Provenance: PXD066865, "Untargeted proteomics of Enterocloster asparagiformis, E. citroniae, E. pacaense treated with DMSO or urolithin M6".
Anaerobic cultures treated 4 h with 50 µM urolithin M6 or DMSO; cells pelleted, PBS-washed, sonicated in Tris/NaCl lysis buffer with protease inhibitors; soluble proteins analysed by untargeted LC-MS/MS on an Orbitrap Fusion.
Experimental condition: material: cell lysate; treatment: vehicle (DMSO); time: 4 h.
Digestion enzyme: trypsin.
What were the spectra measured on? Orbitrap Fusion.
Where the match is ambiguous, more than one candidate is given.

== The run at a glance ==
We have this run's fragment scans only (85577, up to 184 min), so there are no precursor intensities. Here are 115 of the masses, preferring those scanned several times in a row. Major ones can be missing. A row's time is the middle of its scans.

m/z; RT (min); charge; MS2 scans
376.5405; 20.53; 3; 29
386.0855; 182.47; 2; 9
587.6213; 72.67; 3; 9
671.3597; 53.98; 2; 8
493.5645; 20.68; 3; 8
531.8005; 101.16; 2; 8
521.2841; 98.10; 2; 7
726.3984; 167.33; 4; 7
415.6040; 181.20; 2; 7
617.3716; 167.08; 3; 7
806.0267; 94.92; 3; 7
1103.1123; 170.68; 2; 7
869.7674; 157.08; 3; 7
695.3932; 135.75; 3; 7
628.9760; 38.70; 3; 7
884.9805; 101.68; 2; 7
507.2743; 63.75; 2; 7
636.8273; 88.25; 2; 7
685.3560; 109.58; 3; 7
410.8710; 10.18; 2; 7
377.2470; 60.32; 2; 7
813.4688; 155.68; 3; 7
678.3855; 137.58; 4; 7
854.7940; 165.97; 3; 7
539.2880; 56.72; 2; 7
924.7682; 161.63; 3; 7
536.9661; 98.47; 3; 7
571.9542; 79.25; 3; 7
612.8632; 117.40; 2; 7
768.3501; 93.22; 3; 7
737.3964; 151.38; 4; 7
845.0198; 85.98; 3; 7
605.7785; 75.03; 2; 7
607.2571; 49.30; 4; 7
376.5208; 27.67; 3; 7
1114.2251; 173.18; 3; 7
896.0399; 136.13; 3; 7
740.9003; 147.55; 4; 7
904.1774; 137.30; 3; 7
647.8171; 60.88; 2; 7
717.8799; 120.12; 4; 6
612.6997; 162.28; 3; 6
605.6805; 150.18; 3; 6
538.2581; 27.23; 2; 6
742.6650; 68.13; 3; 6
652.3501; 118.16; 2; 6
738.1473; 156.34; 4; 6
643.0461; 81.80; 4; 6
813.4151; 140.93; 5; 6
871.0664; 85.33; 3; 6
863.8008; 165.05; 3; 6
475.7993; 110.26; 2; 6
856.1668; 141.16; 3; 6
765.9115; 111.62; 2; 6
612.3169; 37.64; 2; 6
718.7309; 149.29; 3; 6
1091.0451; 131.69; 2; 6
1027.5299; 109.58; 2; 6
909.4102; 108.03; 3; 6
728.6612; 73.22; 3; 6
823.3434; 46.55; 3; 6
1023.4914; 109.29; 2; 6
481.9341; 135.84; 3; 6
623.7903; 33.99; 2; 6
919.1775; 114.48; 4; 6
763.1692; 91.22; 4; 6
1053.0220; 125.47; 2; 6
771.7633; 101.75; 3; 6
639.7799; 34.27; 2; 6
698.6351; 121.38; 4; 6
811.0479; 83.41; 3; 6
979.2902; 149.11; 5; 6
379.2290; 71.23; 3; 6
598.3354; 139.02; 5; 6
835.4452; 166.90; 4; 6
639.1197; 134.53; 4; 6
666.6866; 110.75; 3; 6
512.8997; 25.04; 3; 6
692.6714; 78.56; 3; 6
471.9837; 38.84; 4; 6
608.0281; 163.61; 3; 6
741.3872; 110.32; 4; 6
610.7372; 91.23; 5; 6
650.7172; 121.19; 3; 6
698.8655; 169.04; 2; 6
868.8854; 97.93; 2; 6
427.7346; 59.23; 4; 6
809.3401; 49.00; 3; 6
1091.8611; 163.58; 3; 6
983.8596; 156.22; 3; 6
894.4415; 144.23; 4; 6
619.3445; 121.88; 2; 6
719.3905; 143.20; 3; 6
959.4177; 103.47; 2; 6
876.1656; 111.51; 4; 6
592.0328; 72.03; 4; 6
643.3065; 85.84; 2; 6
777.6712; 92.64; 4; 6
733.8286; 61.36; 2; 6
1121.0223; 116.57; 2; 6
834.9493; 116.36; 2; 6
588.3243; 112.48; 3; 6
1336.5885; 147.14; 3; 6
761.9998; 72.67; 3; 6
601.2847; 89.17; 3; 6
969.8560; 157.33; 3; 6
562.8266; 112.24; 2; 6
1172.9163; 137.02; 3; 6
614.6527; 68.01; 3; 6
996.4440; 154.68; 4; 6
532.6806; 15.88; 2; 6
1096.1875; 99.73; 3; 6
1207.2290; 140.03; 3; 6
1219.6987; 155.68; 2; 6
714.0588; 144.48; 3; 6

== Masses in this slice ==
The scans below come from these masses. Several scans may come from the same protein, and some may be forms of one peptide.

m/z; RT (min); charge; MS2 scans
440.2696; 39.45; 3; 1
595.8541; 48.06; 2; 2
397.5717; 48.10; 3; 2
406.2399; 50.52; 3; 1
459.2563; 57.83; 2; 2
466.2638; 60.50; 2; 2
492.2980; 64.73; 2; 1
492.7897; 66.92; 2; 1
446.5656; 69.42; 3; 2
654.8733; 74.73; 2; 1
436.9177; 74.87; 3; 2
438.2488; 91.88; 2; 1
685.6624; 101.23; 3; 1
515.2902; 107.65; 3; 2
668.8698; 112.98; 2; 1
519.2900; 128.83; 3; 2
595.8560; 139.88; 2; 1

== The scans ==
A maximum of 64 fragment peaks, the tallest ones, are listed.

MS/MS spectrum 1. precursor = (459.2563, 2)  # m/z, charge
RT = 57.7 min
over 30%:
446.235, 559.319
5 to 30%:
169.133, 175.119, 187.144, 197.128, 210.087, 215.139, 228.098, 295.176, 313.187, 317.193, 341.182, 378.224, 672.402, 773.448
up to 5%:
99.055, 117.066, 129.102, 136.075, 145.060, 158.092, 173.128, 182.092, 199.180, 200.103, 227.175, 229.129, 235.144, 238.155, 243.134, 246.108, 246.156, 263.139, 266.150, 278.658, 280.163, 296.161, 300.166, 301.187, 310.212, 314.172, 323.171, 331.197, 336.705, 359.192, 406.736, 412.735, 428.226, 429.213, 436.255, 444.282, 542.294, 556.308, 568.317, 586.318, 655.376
Explained peaks: 559.319 is y_5 | 446.235 is y_4 | 228.098 is b_3-18 | 672.402 is y_6 | 317.193 is y_3 | 187.144 is int TI-28 | 197.128 is int TI-18 | 378.224 is y_7-18^2 | 341.182 is b_4-18 | 175.119 is y_1 | 215.139 is int TI | 773.448 is y_7 | 199.180 is int IL-28 | 246.108 is b_3 | 246.156 is y_2 | 331.197 is a_4 | 359.192 is b_4 | 280.163 is y_5^2 | 227.175 is int IL | 655.376 is y_6-17 | 428.226 is y_4-18 | 145.060 is b_2 | 336.705 is y_6^2 | 300.166 is y_3-17 | 243.134 is int LE | 117.066 is a_2 | 314.172 is int LEA | 229.129 is y_2-17 | 296.161 is int LEA-18 | 542.294 is y_5-17 | 158.092 is y_1-17 | 429.213 is y_4-17
Matches:
1. GSTILEAAR	confident
Source protein: a variant or close relative of NADP-reducing hydrogenase subunit HndD (ABID13_003480, A0ABV2G0L8, Enterocloster citroniae)

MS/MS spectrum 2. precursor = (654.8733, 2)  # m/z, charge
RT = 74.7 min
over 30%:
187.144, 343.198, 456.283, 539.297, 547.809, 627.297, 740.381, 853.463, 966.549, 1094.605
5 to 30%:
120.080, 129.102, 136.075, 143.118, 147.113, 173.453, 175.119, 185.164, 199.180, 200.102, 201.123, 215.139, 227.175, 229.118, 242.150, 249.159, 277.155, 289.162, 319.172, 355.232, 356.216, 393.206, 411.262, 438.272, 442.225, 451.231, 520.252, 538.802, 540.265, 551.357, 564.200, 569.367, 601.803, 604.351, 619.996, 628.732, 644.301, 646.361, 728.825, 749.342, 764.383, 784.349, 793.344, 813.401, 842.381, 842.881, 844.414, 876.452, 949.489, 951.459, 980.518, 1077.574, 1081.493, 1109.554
Explained peaks: 740.381 is y_6 | 853.463 is y_7 | 627.297 is y_5 | 966.549 is y_8 | 343.198 is b_3 | 539.297 is y_9-17^2 | 187.144 is a_2 | 547.809 is y_9^2 | 456.283 is b_4 | 1094.605 is y_9 | 538.802 is y_9-18^2 | 215.139 is b_2 | 646.361 is precursor-17^2 | 175.119 is y_1 | 242.150 is int LQ | 540.265 is y_4 | 199.180 is int LL-28 | 227.175 is int LL | 551.357 is b_5-18 | 569.367 is b_5 | 289.162 is y_2 | 1077.574 is y_9-17 | 438.272 is b_4-18 | 604.351 is y_10^2 | 201.123 is int LS | 355.232 is int LQL
Matches:
1. TLQLLLSNHNR	confident
Source protein: NADP-reducing hydrogenase subunit HndD (ABID13_003480, A0ABV2G0L8, Enterocloster citroniae)

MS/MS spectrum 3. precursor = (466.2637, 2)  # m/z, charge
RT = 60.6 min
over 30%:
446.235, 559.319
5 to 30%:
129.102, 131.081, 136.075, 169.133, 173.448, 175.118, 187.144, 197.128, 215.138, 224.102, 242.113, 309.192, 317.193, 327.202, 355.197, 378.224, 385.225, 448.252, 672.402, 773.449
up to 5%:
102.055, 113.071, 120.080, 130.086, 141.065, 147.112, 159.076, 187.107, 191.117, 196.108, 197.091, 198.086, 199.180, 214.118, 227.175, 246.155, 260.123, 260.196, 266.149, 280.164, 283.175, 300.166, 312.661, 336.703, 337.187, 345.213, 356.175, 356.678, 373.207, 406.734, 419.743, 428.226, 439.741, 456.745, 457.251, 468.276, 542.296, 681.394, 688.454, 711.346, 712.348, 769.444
Explained peaks: 559.319 is y_5 | 446.235 is y_4 | 672.402 is y_6 | 242.113 is b_3-18 | 317.193 is y_3 | 187.144 is int TI-28 | 773.449 is y_7 | 175.118 is y_1 | 215.138 is int TI | 355.197 is b_4-18 | 378.224 is y_7-18^2 | 197.128 is int TI-18 | 131.081 is a_2 | 159.076 is b_2 | 280.164 is y_5^2 | 246.155 is y_2 | 102.055 is imm. E | 260.123 is b_3 | 345.213 is a_4 | 336.703 is y_6^2 | 199.180 is int IL-28 | 300.166 is y_3-17 | 373.207 is b_4 | 428.226 is y_4-18 | 141.065 is b_2-18 | 227.175 is int IL | 542.296 is y_5-17 | 468.276 is b_5-18
Matches:
1. GTTILEAAR	confident
Source protein: NADP-reducing hydrogenase subunit HndD (ABID13_003480, A0ABV2G0L8, Enterocloster citroniae)

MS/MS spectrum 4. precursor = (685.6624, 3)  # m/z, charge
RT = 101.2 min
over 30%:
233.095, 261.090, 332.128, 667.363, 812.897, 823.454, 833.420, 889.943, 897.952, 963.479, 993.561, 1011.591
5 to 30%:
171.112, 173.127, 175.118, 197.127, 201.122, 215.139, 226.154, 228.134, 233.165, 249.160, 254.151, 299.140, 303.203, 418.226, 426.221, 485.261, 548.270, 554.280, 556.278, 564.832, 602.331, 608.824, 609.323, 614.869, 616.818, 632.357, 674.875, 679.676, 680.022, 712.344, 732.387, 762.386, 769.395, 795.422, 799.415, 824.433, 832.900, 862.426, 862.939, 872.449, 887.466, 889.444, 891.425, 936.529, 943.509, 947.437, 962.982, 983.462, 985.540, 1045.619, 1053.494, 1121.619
Explained peaks: 233.095 is a_2 | 812.897 is y_15^2 | 897.952 is y_17^2 | 823.454 is y_8 | 993.561 is y_10 | 261.090 is b_2 | 332.128 is b_3 | 667.363 is y_6 | 889.444 is y_17-17^2 | 554.280 is y_5 | 1121.619 is y_11 | 862.426 is y_16^2 | 171.112 is int VA | 175.118 is y_1 | 732.387 is y_14^2 | 228.134 is int NI | 426.221 is y_3 | 674.875 is y_13^2 | 936.529 is y_9
Matches:
1. C[+58.0055]VAVC[+58.0055]DNIQGIGVIGANHR	probable
Source protein: NADP-reducing hydrogenase subunit HndD (ABID13_003480, A0ABV2G0L8, Enterocloster citroniae)

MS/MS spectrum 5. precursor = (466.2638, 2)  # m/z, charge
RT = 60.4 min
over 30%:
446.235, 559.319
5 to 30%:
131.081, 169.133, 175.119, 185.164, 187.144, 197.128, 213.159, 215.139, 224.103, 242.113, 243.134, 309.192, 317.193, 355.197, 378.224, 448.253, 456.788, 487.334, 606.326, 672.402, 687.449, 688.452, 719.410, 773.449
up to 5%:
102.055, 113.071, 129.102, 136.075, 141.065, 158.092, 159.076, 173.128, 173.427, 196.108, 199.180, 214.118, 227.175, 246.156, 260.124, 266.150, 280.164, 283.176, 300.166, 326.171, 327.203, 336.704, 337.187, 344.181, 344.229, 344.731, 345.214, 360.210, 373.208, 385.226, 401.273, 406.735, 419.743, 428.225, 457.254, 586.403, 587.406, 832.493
The same precursor as scan 3 and at about the same time. Shared peaks include that scan's y_2, y_3, y_4, y_5, y_5^2, y_6, y_6^2 and y_7.
Explained peaks: 559.319 is y_5 | 446.235 is y_4 | 242.113 is b_3-18 | 672.402 is y_6 | 215.139 is int TI | 187.144 is int TI-28 | 317.193 is y_3 | 773.449 is y_7 | 175.119 is y_1 | 355.197 is b_4-18 | 197.128 is int TI-18 | 131.081 is a_2 | 378.224 is y_7-18^2 | 243.134 is int LE | 102.055 is imm. E | 159.076 is b_2 | 246.156 is y_2 | 280.164 is y_5^2 | 260.124 is b_3 | 199.180 is int IL-28 | 373.208 is b_4 | 345.214 is a_4 | 300.166 is y_3-17 | 141.065 is b_2-18 | 428.225 is y_4-18 | 457.254 is precursor-18^2 | 158.092 is y_1-17 | 336.704 is y_6^2 | 227.175 is int IL
Matches:
1. GTTILEAAR	confident
Source protein: NADP-reducing hydrogenase subunit HndD (ABID13_003480, A0ABV2G0L8, Enterocloster citroniae)

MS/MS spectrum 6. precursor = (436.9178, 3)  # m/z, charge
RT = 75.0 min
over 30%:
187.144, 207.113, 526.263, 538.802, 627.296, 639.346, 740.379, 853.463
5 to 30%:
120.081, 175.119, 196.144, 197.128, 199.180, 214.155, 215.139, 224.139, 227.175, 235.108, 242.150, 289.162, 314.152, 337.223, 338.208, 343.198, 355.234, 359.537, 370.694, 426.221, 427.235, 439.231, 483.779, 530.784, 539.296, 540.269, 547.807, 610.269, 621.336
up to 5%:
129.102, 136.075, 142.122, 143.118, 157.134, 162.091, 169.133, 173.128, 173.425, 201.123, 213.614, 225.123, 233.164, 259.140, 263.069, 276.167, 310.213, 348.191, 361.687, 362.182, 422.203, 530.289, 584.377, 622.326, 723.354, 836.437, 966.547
Same neutral mass as scan 2, at another charge and at about the same time. Shared peaks include scan 2's y_1, y_2, y_4, y_5, y_6, y_7, y_8 and y_9^2.
Explained peaks: 187.144 is a_2 | 627.296 is y_5 | 740.379 is y_6 | 853.463 is y_7 | 538.802 is y_9-18^2 | 539.296 is y_9-17^2 | 370.694 is y_6^2 | 427.235 is y_7^2 | 214.155 is int LQ-28 | 215.139 is b_2 | 199.180 is int LL-28 | 483.779 is y_8^2 | 540.269 is y_4 | 242.150 is int LQ | 175.119 is y_1 | 314.152 is y_5^2 | 197.128 is b_2-18 | 355.234 is int LQL | 227.175 is int LL | 426.221 is y_3 | 289.162 is y_2 | 610.269 is y_5-17 | 547.807 is y_9^2 | 343.198 is b_3 | 201.123 is int LS | 723.354 is y_6-17 | 173.128 is int LS-28 | 966.547 is y_8 | 836.437 is y_7-17 | 362.182 is y_6-17^2 | 213.614 is y_3^2 | 361.687 is y_6-18^2
Matches:
1. TLQLLLSNHNR	confident
Source protein: NADP-reducing hydrogenase subunit HndD (ABID13_003480, A0ABV2G0L8, Enterocloster citroniae)
Probable second peptide in the scan: SFLSYTR (2+), giving 235.108 is b_2 | 276.167 is y_2 | 348.191 is b_3 | 439.231 is y_3 | 526.263 is y_4 | 639.346 is y_5

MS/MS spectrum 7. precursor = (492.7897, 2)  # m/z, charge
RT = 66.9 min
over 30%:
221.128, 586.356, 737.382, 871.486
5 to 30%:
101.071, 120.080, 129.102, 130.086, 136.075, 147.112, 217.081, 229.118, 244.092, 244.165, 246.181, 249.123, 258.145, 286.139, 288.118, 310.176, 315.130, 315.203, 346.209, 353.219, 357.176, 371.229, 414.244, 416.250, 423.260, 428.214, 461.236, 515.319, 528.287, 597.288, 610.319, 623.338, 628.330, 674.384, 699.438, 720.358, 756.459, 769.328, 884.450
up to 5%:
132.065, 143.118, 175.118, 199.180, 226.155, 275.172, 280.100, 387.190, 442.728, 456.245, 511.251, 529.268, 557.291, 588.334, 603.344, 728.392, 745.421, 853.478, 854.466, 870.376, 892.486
Explained peaks: 871.486 is y_9 | 586.356 is y_6 | 244.165 is y_2 | 129.102 is y_1-18 | 147.112 is y_1 | 756.459 is y_8 | 416.250 is y_4 | 515.319 is y_5 | 286.139 is b_3 | 229.118 is b_2 | 130.086 is y_1-17 | 315.203 is y_3 | 699.438 is y_7 | 258.145 is a_3 | 357.176 is int N[Deamidated]GIA | 853.478 is y_9-18 | 854.466 is y_9-17 | 226.155 is y_2-18
Matches:
1. IN[Deamidated]GIAVTAPK	confident
Source protein: NADP-reducing hydrogenase subunit HndD (ABID13_003480, A0ABV2G0L8, Enterocloster citroniae)

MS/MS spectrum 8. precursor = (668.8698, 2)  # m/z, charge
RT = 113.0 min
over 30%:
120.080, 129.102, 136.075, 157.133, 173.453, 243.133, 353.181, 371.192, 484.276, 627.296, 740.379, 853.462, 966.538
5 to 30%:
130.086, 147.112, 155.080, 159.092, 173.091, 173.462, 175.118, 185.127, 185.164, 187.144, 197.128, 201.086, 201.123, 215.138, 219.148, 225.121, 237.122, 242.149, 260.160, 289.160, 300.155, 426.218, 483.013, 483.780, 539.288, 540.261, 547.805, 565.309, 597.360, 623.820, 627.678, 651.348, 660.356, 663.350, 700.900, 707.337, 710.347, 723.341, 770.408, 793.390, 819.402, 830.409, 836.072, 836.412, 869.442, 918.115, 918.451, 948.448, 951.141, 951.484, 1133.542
Compared with scan 2, the neutral mass is about 27.99 Da heavier. Recurring here: that scan's y_1, y_2, y_4, y_5, y_6, y_7, y_8 and y_9^2. Shifted by that mass: that scan's b_2 to 243.133, b_3 to 371.192, b_4 to 484.276, b_5 to 597.360.
Explained peaks: 853.462 is y_7 | 740.379 is y_6 | 627.296 is y_5 | 484.276 is b_4 | 371.192 is b_3 | 966.538 is y_8 | 353.181 is b_3-18 | 243.133 is b_2 | 540.261 is y_4 | 215.138 is a_2 | 660.356 is precursor-17^2 | 539.288 is y_9-17^2 | 597.360 is b_5 | 201.123 is int LS | 175.118 is y_1 | 242.149 is int LQ | 225.121 is b_2-18 | 483.780 is y_8^2 | 289.160 is y_2 | 547.805 is y_9^2 | 426.218 is y_3
Matches:
1. [Formyl]-TLQLLLSNHNR	probable
Source protein: NADP-reducing hydrogenase subunit HndD (ABID13_003480, A0ABV2G0L8, Enterocloster citroniae)

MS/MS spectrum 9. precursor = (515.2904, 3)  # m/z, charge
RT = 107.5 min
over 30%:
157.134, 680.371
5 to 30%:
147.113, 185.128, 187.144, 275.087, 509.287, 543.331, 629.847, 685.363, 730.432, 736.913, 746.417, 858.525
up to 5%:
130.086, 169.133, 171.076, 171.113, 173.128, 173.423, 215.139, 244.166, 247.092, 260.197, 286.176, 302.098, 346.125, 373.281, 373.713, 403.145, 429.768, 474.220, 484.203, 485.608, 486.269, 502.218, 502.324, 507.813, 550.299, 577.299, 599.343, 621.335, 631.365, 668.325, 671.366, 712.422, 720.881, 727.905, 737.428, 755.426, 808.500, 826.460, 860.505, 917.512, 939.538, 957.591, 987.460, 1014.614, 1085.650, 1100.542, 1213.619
Explained peaks: 680.371 is y_11^2 | 157.134 is a_2 | 509.287 is precursor-18^3 | 736.913 is y_12^2 | 185.128 is b_2 | 147.113 is y_1 | 187.144 is y_3^2 | 1014.614 is y_8 | 727.905 is y_12-18^2 | 260.197 is y_2 | 130.086 is y_1-17 | 1100.542 is b_9 | 507.813 is y_8^2 | 671.366 is y_11-18^2 | 373.281 is y_3 | 577.299 is b_10-18^2
Matches:
1. ALAIC[+58.0055]REREALLK	possible
Source protein: Stage 0 sporulation protein A homolog (GPL26_14240, A0A3E2VPD4, Enterocloster citroniae), if the peptide is right

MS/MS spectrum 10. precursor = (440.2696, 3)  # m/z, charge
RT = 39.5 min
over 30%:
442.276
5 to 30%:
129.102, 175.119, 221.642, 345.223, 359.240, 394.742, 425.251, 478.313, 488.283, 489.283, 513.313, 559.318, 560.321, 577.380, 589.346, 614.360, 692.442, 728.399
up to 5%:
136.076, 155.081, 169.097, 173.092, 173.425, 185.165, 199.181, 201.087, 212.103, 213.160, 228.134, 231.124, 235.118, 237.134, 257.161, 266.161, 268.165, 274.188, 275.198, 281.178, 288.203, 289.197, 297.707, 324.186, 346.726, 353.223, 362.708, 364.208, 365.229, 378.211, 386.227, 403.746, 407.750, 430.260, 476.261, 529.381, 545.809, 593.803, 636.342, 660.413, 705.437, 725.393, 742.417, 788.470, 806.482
Explained peaks: 442.276 is y_4 | 614.360 is y_6 | 221.642 is y_4^2 | 175.119 is y_1 | 513.313 is y_5 | 394.742 is b_7-18^2 | 345.223 is y_3 | 478.313 is b_4 | 577.380 is b_5 | 425.251 is y_4-17 | 725.393 is y_7-17 | 365.229 is b_3 | 806.482 is b_7 | 266.161 is b_2 | 257.161 is y_5^2 | 742.417 is y_7 | 788.470 is b_7-18 | 705.437 is b_6 | 362.708 is y_7-18^2 | 353.223 is b_6^2 | 169.097 is int AP | 185.165 is int VI-28 | 228.134 is int VQ | 173.092 is int TA | 213.160 is int VI | 430.260 is b_8-18^2 | 403.746 is b_7^2 | 289.197 is b_5^2 | 268.165 is int PAV | 237.134 is int HV | 155.081 is int TA-18 | 274.188 is y_2
Matches:
1. KHVIVQTAPAVR	confident
Source protein: NADP-reducing hydrogenase subunit HndD (ABID13_003480, A0ABV2G0L8, Enterocloster citroniae)

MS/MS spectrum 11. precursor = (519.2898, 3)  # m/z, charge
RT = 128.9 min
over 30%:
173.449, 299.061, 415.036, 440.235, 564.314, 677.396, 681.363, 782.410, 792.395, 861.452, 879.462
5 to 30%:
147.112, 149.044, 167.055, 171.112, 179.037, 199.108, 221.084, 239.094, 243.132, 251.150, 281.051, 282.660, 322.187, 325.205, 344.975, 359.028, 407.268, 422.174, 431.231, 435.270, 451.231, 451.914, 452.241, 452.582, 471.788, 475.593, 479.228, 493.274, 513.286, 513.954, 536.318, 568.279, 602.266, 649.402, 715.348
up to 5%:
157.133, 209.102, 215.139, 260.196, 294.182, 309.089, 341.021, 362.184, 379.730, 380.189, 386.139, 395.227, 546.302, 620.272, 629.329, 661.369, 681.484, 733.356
Explained peaks: 564.314 is b_5 | 677.396 is b_6 | 782.410 is y_6 | 440.235 is y_7^2 | 879.462 is y_7 | 861.452 is y_7-18 | 681.363 is y_5 | 568.279 is y_4 | 322.187 is b_3 | 513.286 is precursor-18^3 | 435.270 is b_4 | 147.112 is y_1 | 536.318 is a_5 | 407.268 is y_3 | 451.231 is int AHIE | 649.402 is a_6 | 493.274 is int HIEI | 171.112 is int PT-28 | 243.132 is int IE | 251.150 is int HI | 282.660 is b_5^2 | 422.174 is int LC[+58.0055]F | 199.108 is int PT | 431.231 is y_7-18^2 | 260.196 is y_2 | 209.102 is int AH | 733.356 is int PTLC[+58.0055]FL | 362.184 is int HIE-18 | 309.089 is int C[+58.0055]F | 215.139 is int TL | 157.133 is a_2 | 620.272 is int PTLC[+58.0055]F | 380.189 is int HIE | 546.302 is b_5-18
Matches:
1. LAHIEIPTLC[+58.0055]FLK	probable
Source protein: NADP-reducing hydrogenase subunit HndD (ABID13_003480, A0ABV2G0L8, Enterocloster citroniae)

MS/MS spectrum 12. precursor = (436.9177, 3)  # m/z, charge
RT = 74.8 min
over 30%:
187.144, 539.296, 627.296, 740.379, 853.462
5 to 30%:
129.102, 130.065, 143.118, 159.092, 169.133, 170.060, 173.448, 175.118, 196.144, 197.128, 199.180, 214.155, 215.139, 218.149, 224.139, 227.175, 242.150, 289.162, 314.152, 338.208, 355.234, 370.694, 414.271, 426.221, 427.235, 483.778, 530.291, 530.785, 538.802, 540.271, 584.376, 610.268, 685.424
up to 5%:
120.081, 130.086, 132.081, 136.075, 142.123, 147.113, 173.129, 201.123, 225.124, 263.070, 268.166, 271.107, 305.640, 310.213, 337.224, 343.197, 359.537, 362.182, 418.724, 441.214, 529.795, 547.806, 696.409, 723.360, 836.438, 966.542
Same precursor as scan 6 and at about the same time. The peaks in common include that scan's y_5^2, y_6, y_6^2, y_7, y_7^2, y_8, y_8^2 and y_9^2.
Explained peaks: 187.144 is a_2 | 627.296 is y_5 | 740.379 is y_6 | 853.462 is y_7 | 539.296 is y_9-17^2 | 538.802 is y_9-18^2 | 370.694 is y_6^2 | 214.155 is int LQ-28 | 427.235 is y_7^2 | 215.139 is b_2 | 199.180 is int LL-28 | 483.778 is y_8^2 | 242.150 is int LQ | 197.128 is b_2-18 | 355.234 is int LQL | 314.152 is y_5^2 | 426.221 is y_3 | 227.175 is int LL | 289.162 is y_2 | 175.118 is y_1 | 610.268 is y_5-17 | 547.806 is y_9^2 | 723.360 is y_6-17 | 966.542 is y_8 | 173.129 is int LS-28 | 305.640 is y_5-17^2 | 343.197 is b_3 | 362.182 is y_6-17^2 | 836.438 is y_7-17 | 418.724 is y_7-17^2 | 201.123 is int LS
Matches:
1. TLQLLLSNHNR	confident
Source protein: NADP-reducing hydrogenase subunit HndD (ABID13_003480, A0ABV2G0L8, Enterocloster citroniae)

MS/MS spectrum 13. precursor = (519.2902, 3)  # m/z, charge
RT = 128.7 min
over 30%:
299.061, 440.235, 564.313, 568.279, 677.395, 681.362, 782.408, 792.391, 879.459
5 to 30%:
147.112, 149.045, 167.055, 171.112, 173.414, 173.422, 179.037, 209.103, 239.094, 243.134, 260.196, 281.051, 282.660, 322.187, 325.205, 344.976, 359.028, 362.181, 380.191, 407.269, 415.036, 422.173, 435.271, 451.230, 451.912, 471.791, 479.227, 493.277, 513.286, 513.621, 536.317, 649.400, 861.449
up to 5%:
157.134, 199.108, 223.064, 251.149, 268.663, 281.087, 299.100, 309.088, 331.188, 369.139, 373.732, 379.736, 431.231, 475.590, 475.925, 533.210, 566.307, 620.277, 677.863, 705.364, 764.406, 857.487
The same precursor as scan 11 and at about the same time. Shared peaks include scan 11's y_1, y_2, y_3, y_4, y_5, y_6, y_7 and y_7^2.
Explained peaks: 564.313 is b_5 | 677.395 is b_6 | 440.235 is y_7^2 | 782.408 is y_6 | 879.459 is y_7 | 681.362 is y_5 | 568.279 is y_4 | 322.187 is b_3 | 861.449 is y_7-18 | 435.271 is b_4 | 536.317 is a_5 | 451.230 is int AHIE | 407.269 is y_3 | 513.621 is precursor-18^3+i | 147.112 is y_1 | 422.173 is int LC[+58.0055]F | 513.286 is precursor-18^3 | 493.277 is int HIEI | 260.196 is y_2 | 282.660 is b_5^2 | 362.181 is int HIE-18 | 380.191 is int HIE | 649.400 is a_6 | 171.112 is int PT-28 | 243.134 is int IE | 209.103 is int AH | 309.088 is int C[+58.0055]F | 431.231 is y_7-18^2 | 251.149 is int HI | 677.863 is y_11-17^2 | 620.277 is int PTLC[+58.0055]F | 199.108 is int PT | 857.487 is b_8-18 | 157.134 is a_2 | 764.406 is y_6-18
Matches:
1. LAHIEIPTLC[+58.0055]FLK	probable
Source protein: NADP-reducing hydrogenase subunit HndD (ABID13_003480, A0ABV2G0L8, Enterocloster citroniae)

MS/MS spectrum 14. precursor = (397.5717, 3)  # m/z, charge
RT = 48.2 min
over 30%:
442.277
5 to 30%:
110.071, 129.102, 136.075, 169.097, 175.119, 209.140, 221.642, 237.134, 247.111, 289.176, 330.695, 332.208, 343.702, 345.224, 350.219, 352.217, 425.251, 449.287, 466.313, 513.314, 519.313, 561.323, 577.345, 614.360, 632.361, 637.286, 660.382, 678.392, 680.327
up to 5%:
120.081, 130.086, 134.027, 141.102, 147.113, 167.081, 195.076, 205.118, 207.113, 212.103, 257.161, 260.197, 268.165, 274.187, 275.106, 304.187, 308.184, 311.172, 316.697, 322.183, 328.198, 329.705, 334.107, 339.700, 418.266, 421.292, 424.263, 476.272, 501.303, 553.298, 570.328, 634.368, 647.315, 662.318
Compared with scan 10, the neutral mass is about 128.09 Da lighter. Recurring here: that scan's y_1, y_2, y_3, y_4, y_4^2, y_5, y_5^2 and y_6. Moved by the same mass, divided by the ion's charge: that scan's b_3 to 237.134 (b_2 here), b_4 to 350.219 (b_3 here), b_5 to 449.287 (b_4 here), b_6 to 577.345 (b_5 here), b_6^2 to 289.176 (b_5^2 here).
Explained peaks: 442.277 is y_4 | 449.287 is b_4 | 350.219 is b_3 | 221.642 is y_4^2 | 330.695 is b_6-18^2 | 237.134 is b_2 | 660.382 is b_6-18 | 175.119 is y_1 | 614.360 is y_6 | 345.224 is y_3 | 577.345 is b_5 | 332.208 is b_3-18 | 425.251 is y_4-17 | 513.314 is y_5 | 209.140 is a_2 | 110.071 is imm. H | 169.097 is int AP | 678.392 is b_6 | 289.176 is b_5^2 | 257.161 is y_5^2 | 274.187 is y_2 | 268.165 is int PAV | 421.292 is a_4 | 328.198 is y_3-17 | 141.102 is int AP-28 | 339.700 is b_6^2
Matches:
1. HVIVQTAPAVR	confident
Source protein: NADP-reducing hydrogenase subunit HndD (ABID13_003480, A0ABV2G0L8, Enterocloster citroniae)

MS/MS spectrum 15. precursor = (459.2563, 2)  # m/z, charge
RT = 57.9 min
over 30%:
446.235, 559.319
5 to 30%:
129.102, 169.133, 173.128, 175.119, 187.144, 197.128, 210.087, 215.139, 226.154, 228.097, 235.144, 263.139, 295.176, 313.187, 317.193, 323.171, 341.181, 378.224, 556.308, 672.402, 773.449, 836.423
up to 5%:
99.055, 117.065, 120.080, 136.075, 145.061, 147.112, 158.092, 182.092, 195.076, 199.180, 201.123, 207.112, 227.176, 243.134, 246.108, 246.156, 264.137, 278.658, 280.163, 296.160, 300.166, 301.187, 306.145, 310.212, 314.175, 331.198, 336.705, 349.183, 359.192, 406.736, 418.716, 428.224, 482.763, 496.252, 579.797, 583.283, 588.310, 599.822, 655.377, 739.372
The same precursor as scan 1 and at about the same time. Recurring here: scan 1's y_2, y_3, y_4, y_5, y_5^2, y_6, y_6^2 and y_7.
Explained peaks: 559.319 is y_5 | 446.235 is y_4 | 228.097 is b_3-18 | 672.402 is y_6 | 317.193 is y_3 | 187.144 is int TI-28 | 197.128 is int TI-18 | 175.119 is y_1 | 341.181 is b_4-18 | 378.224 is y_7-18^2 | 215.139 is int TI | 773.449 is y_7 | 246.156 is y_2 | 246.108 is b_3 | 199.180 is int IL-28 | 655.377 is y_6-17 | 280.163 is y_5^2 | 331.198 is a_4 | 359.192 is b_4 | 428.224 is y_4-18 | 300.166 is y_3-17 | 243.134 is int LE | 145.061 is b_2 | 117.065 is a_2 | 336.705 is y_6^2 | 158.092 is y_1-17 | 227.176 is int IL
Matches:
1. GSTILEAAR	confident
Source protein: a variant or close relative of NADP-reducing hydrogenase subunit HndD (ABID13_003480, A0ABV2G0L8, Enterocloster citroniae)
Probable second peptide in the scan: SLNPKPGVSFSSR (3+), giving 201.123 is b_2 | 349.183 is y_3 | 496.252 is y_4 | 583.283 is y_5 | 739.372 is y_7 | 836.423 is y_8

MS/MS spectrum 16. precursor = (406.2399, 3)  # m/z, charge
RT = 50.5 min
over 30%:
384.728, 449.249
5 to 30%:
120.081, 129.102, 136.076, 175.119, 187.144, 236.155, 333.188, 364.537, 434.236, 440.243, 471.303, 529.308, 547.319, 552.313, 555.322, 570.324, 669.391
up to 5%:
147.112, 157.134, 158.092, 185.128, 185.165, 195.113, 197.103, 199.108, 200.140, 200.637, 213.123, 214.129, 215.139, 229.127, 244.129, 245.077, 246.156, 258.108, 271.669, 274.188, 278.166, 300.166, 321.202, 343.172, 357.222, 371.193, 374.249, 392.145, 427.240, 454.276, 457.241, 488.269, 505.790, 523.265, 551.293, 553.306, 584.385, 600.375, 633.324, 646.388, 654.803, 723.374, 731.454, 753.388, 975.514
Explained peaks: 471.303 is y_4 | 175.119 is y_1 | 236.155 is y_4^2 | 552.313 is y_9^2 | 120.081 is imm. F | 357.222 is y_3-17 | 731.454 is y_6 | 488.269 is y_8^2 | 633.324 is b_5 | 584.385 is y_5 | 374.249 is y_3 | 158.092 is y_1-17 | 454.276 is y_4-17 | 975.514 is y_8
Matches:
1. IKDEFLPAKR	confident
Source protein: SIS domain-containing protein (WMQ36_07975, A0ABV1D5A3, Enterocloster hominis)
Probable second peptide in the scan: AKQELVLTSAR (3+), giving 200.140 is b_2 | 246.156 is y_2 | 333.188 is y_3 | 434.236 is y_4 | 457.241 is b_4 | 547.319 is y_5 | 570.324 is b_5 | 646.388 is y_6 | 669.391 is b_6

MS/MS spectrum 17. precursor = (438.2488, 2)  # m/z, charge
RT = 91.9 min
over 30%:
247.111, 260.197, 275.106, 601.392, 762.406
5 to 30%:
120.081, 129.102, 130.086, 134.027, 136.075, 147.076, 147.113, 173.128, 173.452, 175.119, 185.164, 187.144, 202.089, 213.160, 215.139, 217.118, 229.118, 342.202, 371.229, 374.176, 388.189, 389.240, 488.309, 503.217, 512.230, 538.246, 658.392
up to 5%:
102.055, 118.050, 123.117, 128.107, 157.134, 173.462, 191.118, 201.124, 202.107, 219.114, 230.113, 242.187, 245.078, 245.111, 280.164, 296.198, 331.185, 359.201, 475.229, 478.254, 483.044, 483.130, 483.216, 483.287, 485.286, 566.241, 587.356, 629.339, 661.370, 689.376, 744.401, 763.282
Explained peaks: 247.111 is a_2 | 762.406 is y_6 | 601.392 is y_5 | 275.106 is b_2 | 260.197 is y_2 | 488.309 is y_4 | 129.102 is y_1-18 | 342.202 is int IVE | 389.240 is y_3 | 503.217 is int C[+58.0055]IVE | 371.229 is y_3-18 | 147.113 is y_1 | 229.118 is int VE | 374.176 is int C[+58.0055]IV | 213.160 is int IV | 185.164 is int IV-28 | 130.086 is y_1-17 | 388.189 is b_3 | 744.401 is y_6-18 | 102.055 is imm. E | 242.187 is y_2-18 | 201.124 is int VE-28
Matches:
1. IC[+58.0055]IVELK	probable
Source protein: NADP-reducing hydrogenase subunit HndD (ABID13_003480, A0ABV2G0L8, Enterocloster citroniae)

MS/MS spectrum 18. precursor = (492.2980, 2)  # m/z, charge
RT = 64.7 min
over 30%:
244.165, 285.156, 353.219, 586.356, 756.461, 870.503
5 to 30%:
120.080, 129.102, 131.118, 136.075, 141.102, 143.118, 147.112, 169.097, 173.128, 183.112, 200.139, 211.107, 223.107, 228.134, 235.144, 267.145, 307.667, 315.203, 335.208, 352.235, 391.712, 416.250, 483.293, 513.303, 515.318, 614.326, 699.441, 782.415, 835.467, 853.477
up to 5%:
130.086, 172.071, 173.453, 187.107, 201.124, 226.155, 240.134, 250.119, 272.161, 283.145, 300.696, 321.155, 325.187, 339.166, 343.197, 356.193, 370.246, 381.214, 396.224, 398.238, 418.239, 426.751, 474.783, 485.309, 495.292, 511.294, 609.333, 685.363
Against scan 7, the neutral mass is about 0.98 Da lighter. The peaks in common include that scan's y_1, y_2, y_3, y_4, y_5, y_6, y_7 and y_8. Moved by the same mass: scan 7's b_2 to 228.134, b_3 to 285.156, y_9 to 870.503.
Explained peaks: 586.356 is y_6 | 756.461 is y_8 | 870.503 is y_9 | 244.165 is y_2 | 285.156 is b_3 | 228.134 is b_2 | 416.250 is y_4 | 515.318 is y_5 | 129.102 is y_1-18 | 211.107 is b_2-17 | 483.293 is precursor-18^2 | 183.112 is int VT-18 | 315.203 is y_3 | 699.441 is y_7 | 200.139 is a_2 | 173.128 is int VT-28 | 853.477 is y_9-17 | 267.145 is b_3-18 | 141.102 is int AP-28 | 169.097 is int AP | 147.112 is y_1 | 226.155 is y_2-18 | 172.071 is int NG | 370.246 is a_4 | 426.751 is y_9-18^2 | 356.193 is int NGIA | 343.197 is int AVTA | 381.214 is b_4-17 | 130.086 is y_1-17 | 272.161 is int AVT | 201.124 is int VT | 398.238 is b_4
Matches:
1. INGIAVTAPK	confident
Source protein: NADP-reducing hydrogenase subunit HndD (ABID13_003480, A0ABV2G0L8, Enterocloster citroniae)

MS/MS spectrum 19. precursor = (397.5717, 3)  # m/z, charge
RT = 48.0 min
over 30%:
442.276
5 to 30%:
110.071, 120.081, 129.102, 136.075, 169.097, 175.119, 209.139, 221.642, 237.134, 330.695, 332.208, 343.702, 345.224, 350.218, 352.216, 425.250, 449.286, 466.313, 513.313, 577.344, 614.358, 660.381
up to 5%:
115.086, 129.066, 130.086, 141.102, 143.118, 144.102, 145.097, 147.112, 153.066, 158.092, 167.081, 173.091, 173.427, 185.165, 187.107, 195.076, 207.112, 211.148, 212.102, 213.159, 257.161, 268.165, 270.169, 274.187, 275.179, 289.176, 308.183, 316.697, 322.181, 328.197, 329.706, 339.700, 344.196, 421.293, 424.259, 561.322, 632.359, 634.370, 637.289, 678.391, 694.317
Same precursor as scan 14 and at about the same time. The peaks in common include that scan's y_1, y_2, y_3, y_4, y_4^2, y_5, y_5^2 and y_6.
Explained peaks: 442.276 is y_4 | 449.286 is b_4 | 350.218 is b_3 | 221.642 is y_4^2 | 330.695 is b_6-18^2 | 237.134 is b_2 | 660.381 is b_6-18 | 175.119 is y_1 | 577.344 is b_5 | 345.224 is y_3 | 614.358 is y_6 | 332.208 is b_3-18 | 425.250 is y_4-17 | 209.139 is a_2 | 513.313 is y_5 | 110.071 is imm. H | 169.097 is int AP | 678.391 is b_6 | 289.176 is b_5^2 | 257.161 is y_5^2 | 274.187 is y_2 | 268.165 is int PAV | 421.293 is a_4 | 141.102 is int AP-28 | 185.165 is int VI-28 | 328.197 is y_3-17 | 213.159 is int VI | 339.700 is b_6^2 | 158.092 is y_1-17 | 145.097 is int TA-28 | 173.091 is int TA
Matches:
1. HVIVQTAPAVR	confident
Source protein: NADP-reducing hydrogenase subunit HndD (ABID13_003480, A0ABV2G0L8, Enterocloster citroniae)

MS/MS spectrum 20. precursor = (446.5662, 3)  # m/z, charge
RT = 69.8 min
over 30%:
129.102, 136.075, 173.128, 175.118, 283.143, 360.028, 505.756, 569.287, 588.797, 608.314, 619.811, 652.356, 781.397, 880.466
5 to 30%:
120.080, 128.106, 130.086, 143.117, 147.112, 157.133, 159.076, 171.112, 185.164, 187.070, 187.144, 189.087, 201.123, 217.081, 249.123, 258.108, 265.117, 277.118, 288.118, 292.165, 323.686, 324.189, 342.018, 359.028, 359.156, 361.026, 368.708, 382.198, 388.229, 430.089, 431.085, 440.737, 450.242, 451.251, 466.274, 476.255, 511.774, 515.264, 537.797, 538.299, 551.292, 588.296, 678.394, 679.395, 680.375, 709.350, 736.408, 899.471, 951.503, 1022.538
Explained peaks: 136.075 is imm. Y | 781.397 is y_5 | 880.466 is y_6 | 652.356 is y_4 | 173.128 is a_2 | 619.811 is y_10^2 | 569.287 is y_9^2 | 175.118 is y_1 | 258.108 is int DAA | 511.774 is y_8^2 | 951.503 is y_7 | 201.123 is b_2 | 476.255 is y_7^2 | 217.081 is int TD | 440.737 is y_6^2 | 187.070 is int DA | 288.118 is int TDA | 466.274 is y_3 | 359.156 is int TDAA | 159.076 is int DA-28 | 1022.538 is y_8 | 143.117 is int AV-28 | 292.165 is int YK | 382.198 is y_5-18^2 | 171.112 is int AV | 189.087 is int TD-28
Matches:
1. VTDAAVEWYKR	confident
Source protein: SIS domain-containing protein (WMQ36_07975, A0ABV1D5A3, Enterocloster hominis)
Probable second peptide in the scan: YFEYKGYNVR (3+), giving 388.229 is y_3 | 551.292 is y_4 | 608.314 is y_5 | 736.408 is y_6 | 899.471 is y_7

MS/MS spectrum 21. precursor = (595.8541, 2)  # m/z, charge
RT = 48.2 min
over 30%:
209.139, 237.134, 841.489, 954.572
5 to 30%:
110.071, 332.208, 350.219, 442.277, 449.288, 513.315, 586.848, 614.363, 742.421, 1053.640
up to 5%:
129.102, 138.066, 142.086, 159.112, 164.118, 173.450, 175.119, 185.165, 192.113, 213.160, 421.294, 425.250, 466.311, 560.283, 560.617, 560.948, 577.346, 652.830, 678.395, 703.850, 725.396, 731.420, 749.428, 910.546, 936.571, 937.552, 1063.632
The same neutral mass as scan 14, in a different charge state and at about the same time. The peaks in common include scan 14's b_3, b_4, b_5, b_6, y_1, y_4, y_5 and y_6.
Explained peaks: 954.572 is y_9 | 237.134 is b_2 | 209.139 is a_2 | 841.489 is y_8 | 742.421 is y_7 | 350.219 is b_3 | 332.208 is b_3-18 | 110.071 is imm. H | 614.363 is y_6 | 1053.640 is y_10 | 449.288 is b_4 | 442.277 is y_4 | 513.315 is y_5 | 586.848 is precursor-18^2 | 175.119 is y_1 | 577.346 is b_5 | 749.428 is b_7 | 425.250 is y_4-17 | 213.160 is int VI | 937.552 is y_9-17 | 421.294 is a_4 | 731.420 is b_7-18 | 725.396 is y_7-17 | 678.395 is b_6 | 185.165 is int VI-28 | 936.571 is y_9-18
Matches:
1. HVIVQTAPAVR	confident
Source protein: NADP-reducing hydrogenase subunit HndD (ABID13_003480, A0ABV2G0L8, Enterocloster citroniae)

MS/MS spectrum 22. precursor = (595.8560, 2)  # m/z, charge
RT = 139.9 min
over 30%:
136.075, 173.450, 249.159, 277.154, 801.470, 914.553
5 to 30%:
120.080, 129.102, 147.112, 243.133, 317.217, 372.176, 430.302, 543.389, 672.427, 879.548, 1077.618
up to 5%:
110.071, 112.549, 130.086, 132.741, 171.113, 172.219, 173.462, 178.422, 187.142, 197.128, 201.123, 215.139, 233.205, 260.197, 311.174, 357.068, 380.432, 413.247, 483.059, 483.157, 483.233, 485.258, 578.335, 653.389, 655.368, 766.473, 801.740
Explained peaks: 914.553 is y_8 | 249.159 is a_2 | 277.154 is b_2 | 136.075 is imm. Y | 801.470 is y_7 | 1077.618 is y_9 | 672.427 is y_6 | 317.217 is y_3 | 129.102 is y_1-18 | 430.302 is y_4 | 543.389 is y_5 | 147.112 is y_1 | 372.176 is int LEE | 243.133 is int LE | 130.086 is y_1-17 | 215.139 is int LE-28 | 260.197 is y_2 | 485.258 is int LEEL | 171.113 is int LG
Matches:
1. LYLEELLGIK	confident
Source protein: SIS domain-containing protein (WMQ36_07975, A0ABV1D5A3, Enterocloster hominis)

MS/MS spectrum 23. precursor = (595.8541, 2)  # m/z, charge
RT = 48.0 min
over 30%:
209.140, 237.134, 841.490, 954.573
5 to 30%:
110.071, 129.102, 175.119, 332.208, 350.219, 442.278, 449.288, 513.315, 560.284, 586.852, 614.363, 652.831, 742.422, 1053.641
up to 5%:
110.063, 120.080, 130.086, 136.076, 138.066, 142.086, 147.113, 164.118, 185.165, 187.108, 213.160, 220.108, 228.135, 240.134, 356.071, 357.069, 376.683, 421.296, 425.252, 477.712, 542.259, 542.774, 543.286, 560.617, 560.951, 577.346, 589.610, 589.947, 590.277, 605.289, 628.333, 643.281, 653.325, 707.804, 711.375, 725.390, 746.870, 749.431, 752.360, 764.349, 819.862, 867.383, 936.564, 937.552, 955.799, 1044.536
The same precursor as scan 21 and at about the same time. Recurring here: that scan's y_1, y_4, y_5, y_6, y_7, y_8, y_9 and y_10.
Explained peaks: 954.573 is y_9 | 237.134 is b_2 | 209.140 is a_2 | 841.490 is y_8 | 742.422 is y_7 | 332.208 is b_3-18 | 350.219 is b_3 | 110.071 is imm. H | 1053.641 is y_10 | 614.363 is y_6 | 449.288 is b_4 | 442.278 is y_4 | 513.315 is y_5 | 175.119 is y_1 | 586.852 is precursor-18^2 | 577.346 is b_5 | 425.252 is y_4-17 | 749.431 is b_7 | 725.390 is y_7-17 | 421.296 is a_4 | 185.165 is int VI-28 | 213.160 is int VI | 936.564 is y_9-18 | 937.552 is y_9-17 | 240.134 is int APA | 228.135 is int VQ
Matches:
1. HVIVQTAPAVR	confident
Source protein: NADP-reducing hydrogenase subunit HndD (ABID13_003480, A0ABV2G0L8, Enterocloster citroniae)

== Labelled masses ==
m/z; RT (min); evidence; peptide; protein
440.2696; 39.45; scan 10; KHVIVQTAPAVR; NADP-reducing hydrogenase subunit HndD (A0ABV2G0L8)
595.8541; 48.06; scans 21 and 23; HVIVQTAPAVR; NADP-reducing hydrogenase subunit HndD (A0ABV2G0L8)
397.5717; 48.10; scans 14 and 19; HVIVQTAPAVR; NADP-reducing hydrogenase subunit HndD (A0ABV2G0L8)
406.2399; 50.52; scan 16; IKDEFLPAKR; SIS domain-containing protein (A0ABV1D5A3)
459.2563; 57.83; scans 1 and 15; GSTILEAAR; a variant or close relative of NADP-reducing hydrogenase subunit HndD (A0ABV2G0L8)
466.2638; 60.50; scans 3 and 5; GTTILEAAR; NADP-reducing hydrogenase subunit HndD (A0ABV2G0L8)
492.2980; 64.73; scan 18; INGIAVTAPK; NADP-reducing hydrogenase subunit HndD (A0ABV2G0L8)
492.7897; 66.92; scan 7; IN[Deamidated]GIAVTAPK; NADP-reducing hydrogenase subunit HndD (A0ABV2G0L8)
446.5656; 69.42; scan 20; VTDAAVEWYKR; SIS domain-containing protein (A0ABV1D5A3)
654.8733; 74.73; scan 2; TLQLLLSNHNR; NADP-reducing hydrogenase subunit HndD (A0ABV2G0L8)
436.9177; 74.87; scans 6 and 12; TLQLLLSNHNR; NADP-reducing hydrogenase subunit HndD (A0ABV2G0L8)
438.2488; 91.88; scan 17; IC[+58.0055]IVELK; NADP-reducing hydrogenase subunit HndD (A0ABV2G0L8)
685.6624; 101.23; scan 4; C[+58.0055]VAVC[+58.0055]DNIQGIGVIGANHR; NADP-reducing hydrogenase subunit HndD (A0ABV2G0L8)
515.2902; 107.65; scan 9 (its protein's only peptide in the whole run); ALAIC[+58.0055]REREALLK (uncertain); Stage 0 sporulation protein A homolog (A0A3E2VPD4), if the peptide is right (rests on one peptide)
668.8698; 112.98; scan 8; [Formyl]-TLQLLLSNHNR; NADP-reducing hydrogenase subunit HndD (A0ABV2G0L8)
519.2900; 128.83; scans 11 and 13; LAHIEIPTLC[+58.0055]FLK; NADP-reducing hydrogenase subunit HndD (A0ABV2G0L8)
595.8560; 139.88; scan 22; LYLEELLGIK; SIS domain-containing protein (A0ABV1D5A3)

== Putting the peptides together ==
- Scans 1, 2, 3, 4, 5, 6, 7, 8, 10, 11, 12, 13, 14, 15, 17, 18, 19, 21 and 23: 9 peptides of NADP-reducing hydrogenase subunit HndD (ABID13_003480, A0ABV2G0L8, Enterocloster citroniae) or of its close relatives.
- Scans 16, 20 and 22: 3 peptides of SIS domain-containing protein (WMQ36_07975, A0ABV1D5A3, Enterocloster hominis). These scans cover residues 55-64 and 190-210 of its 377 residues.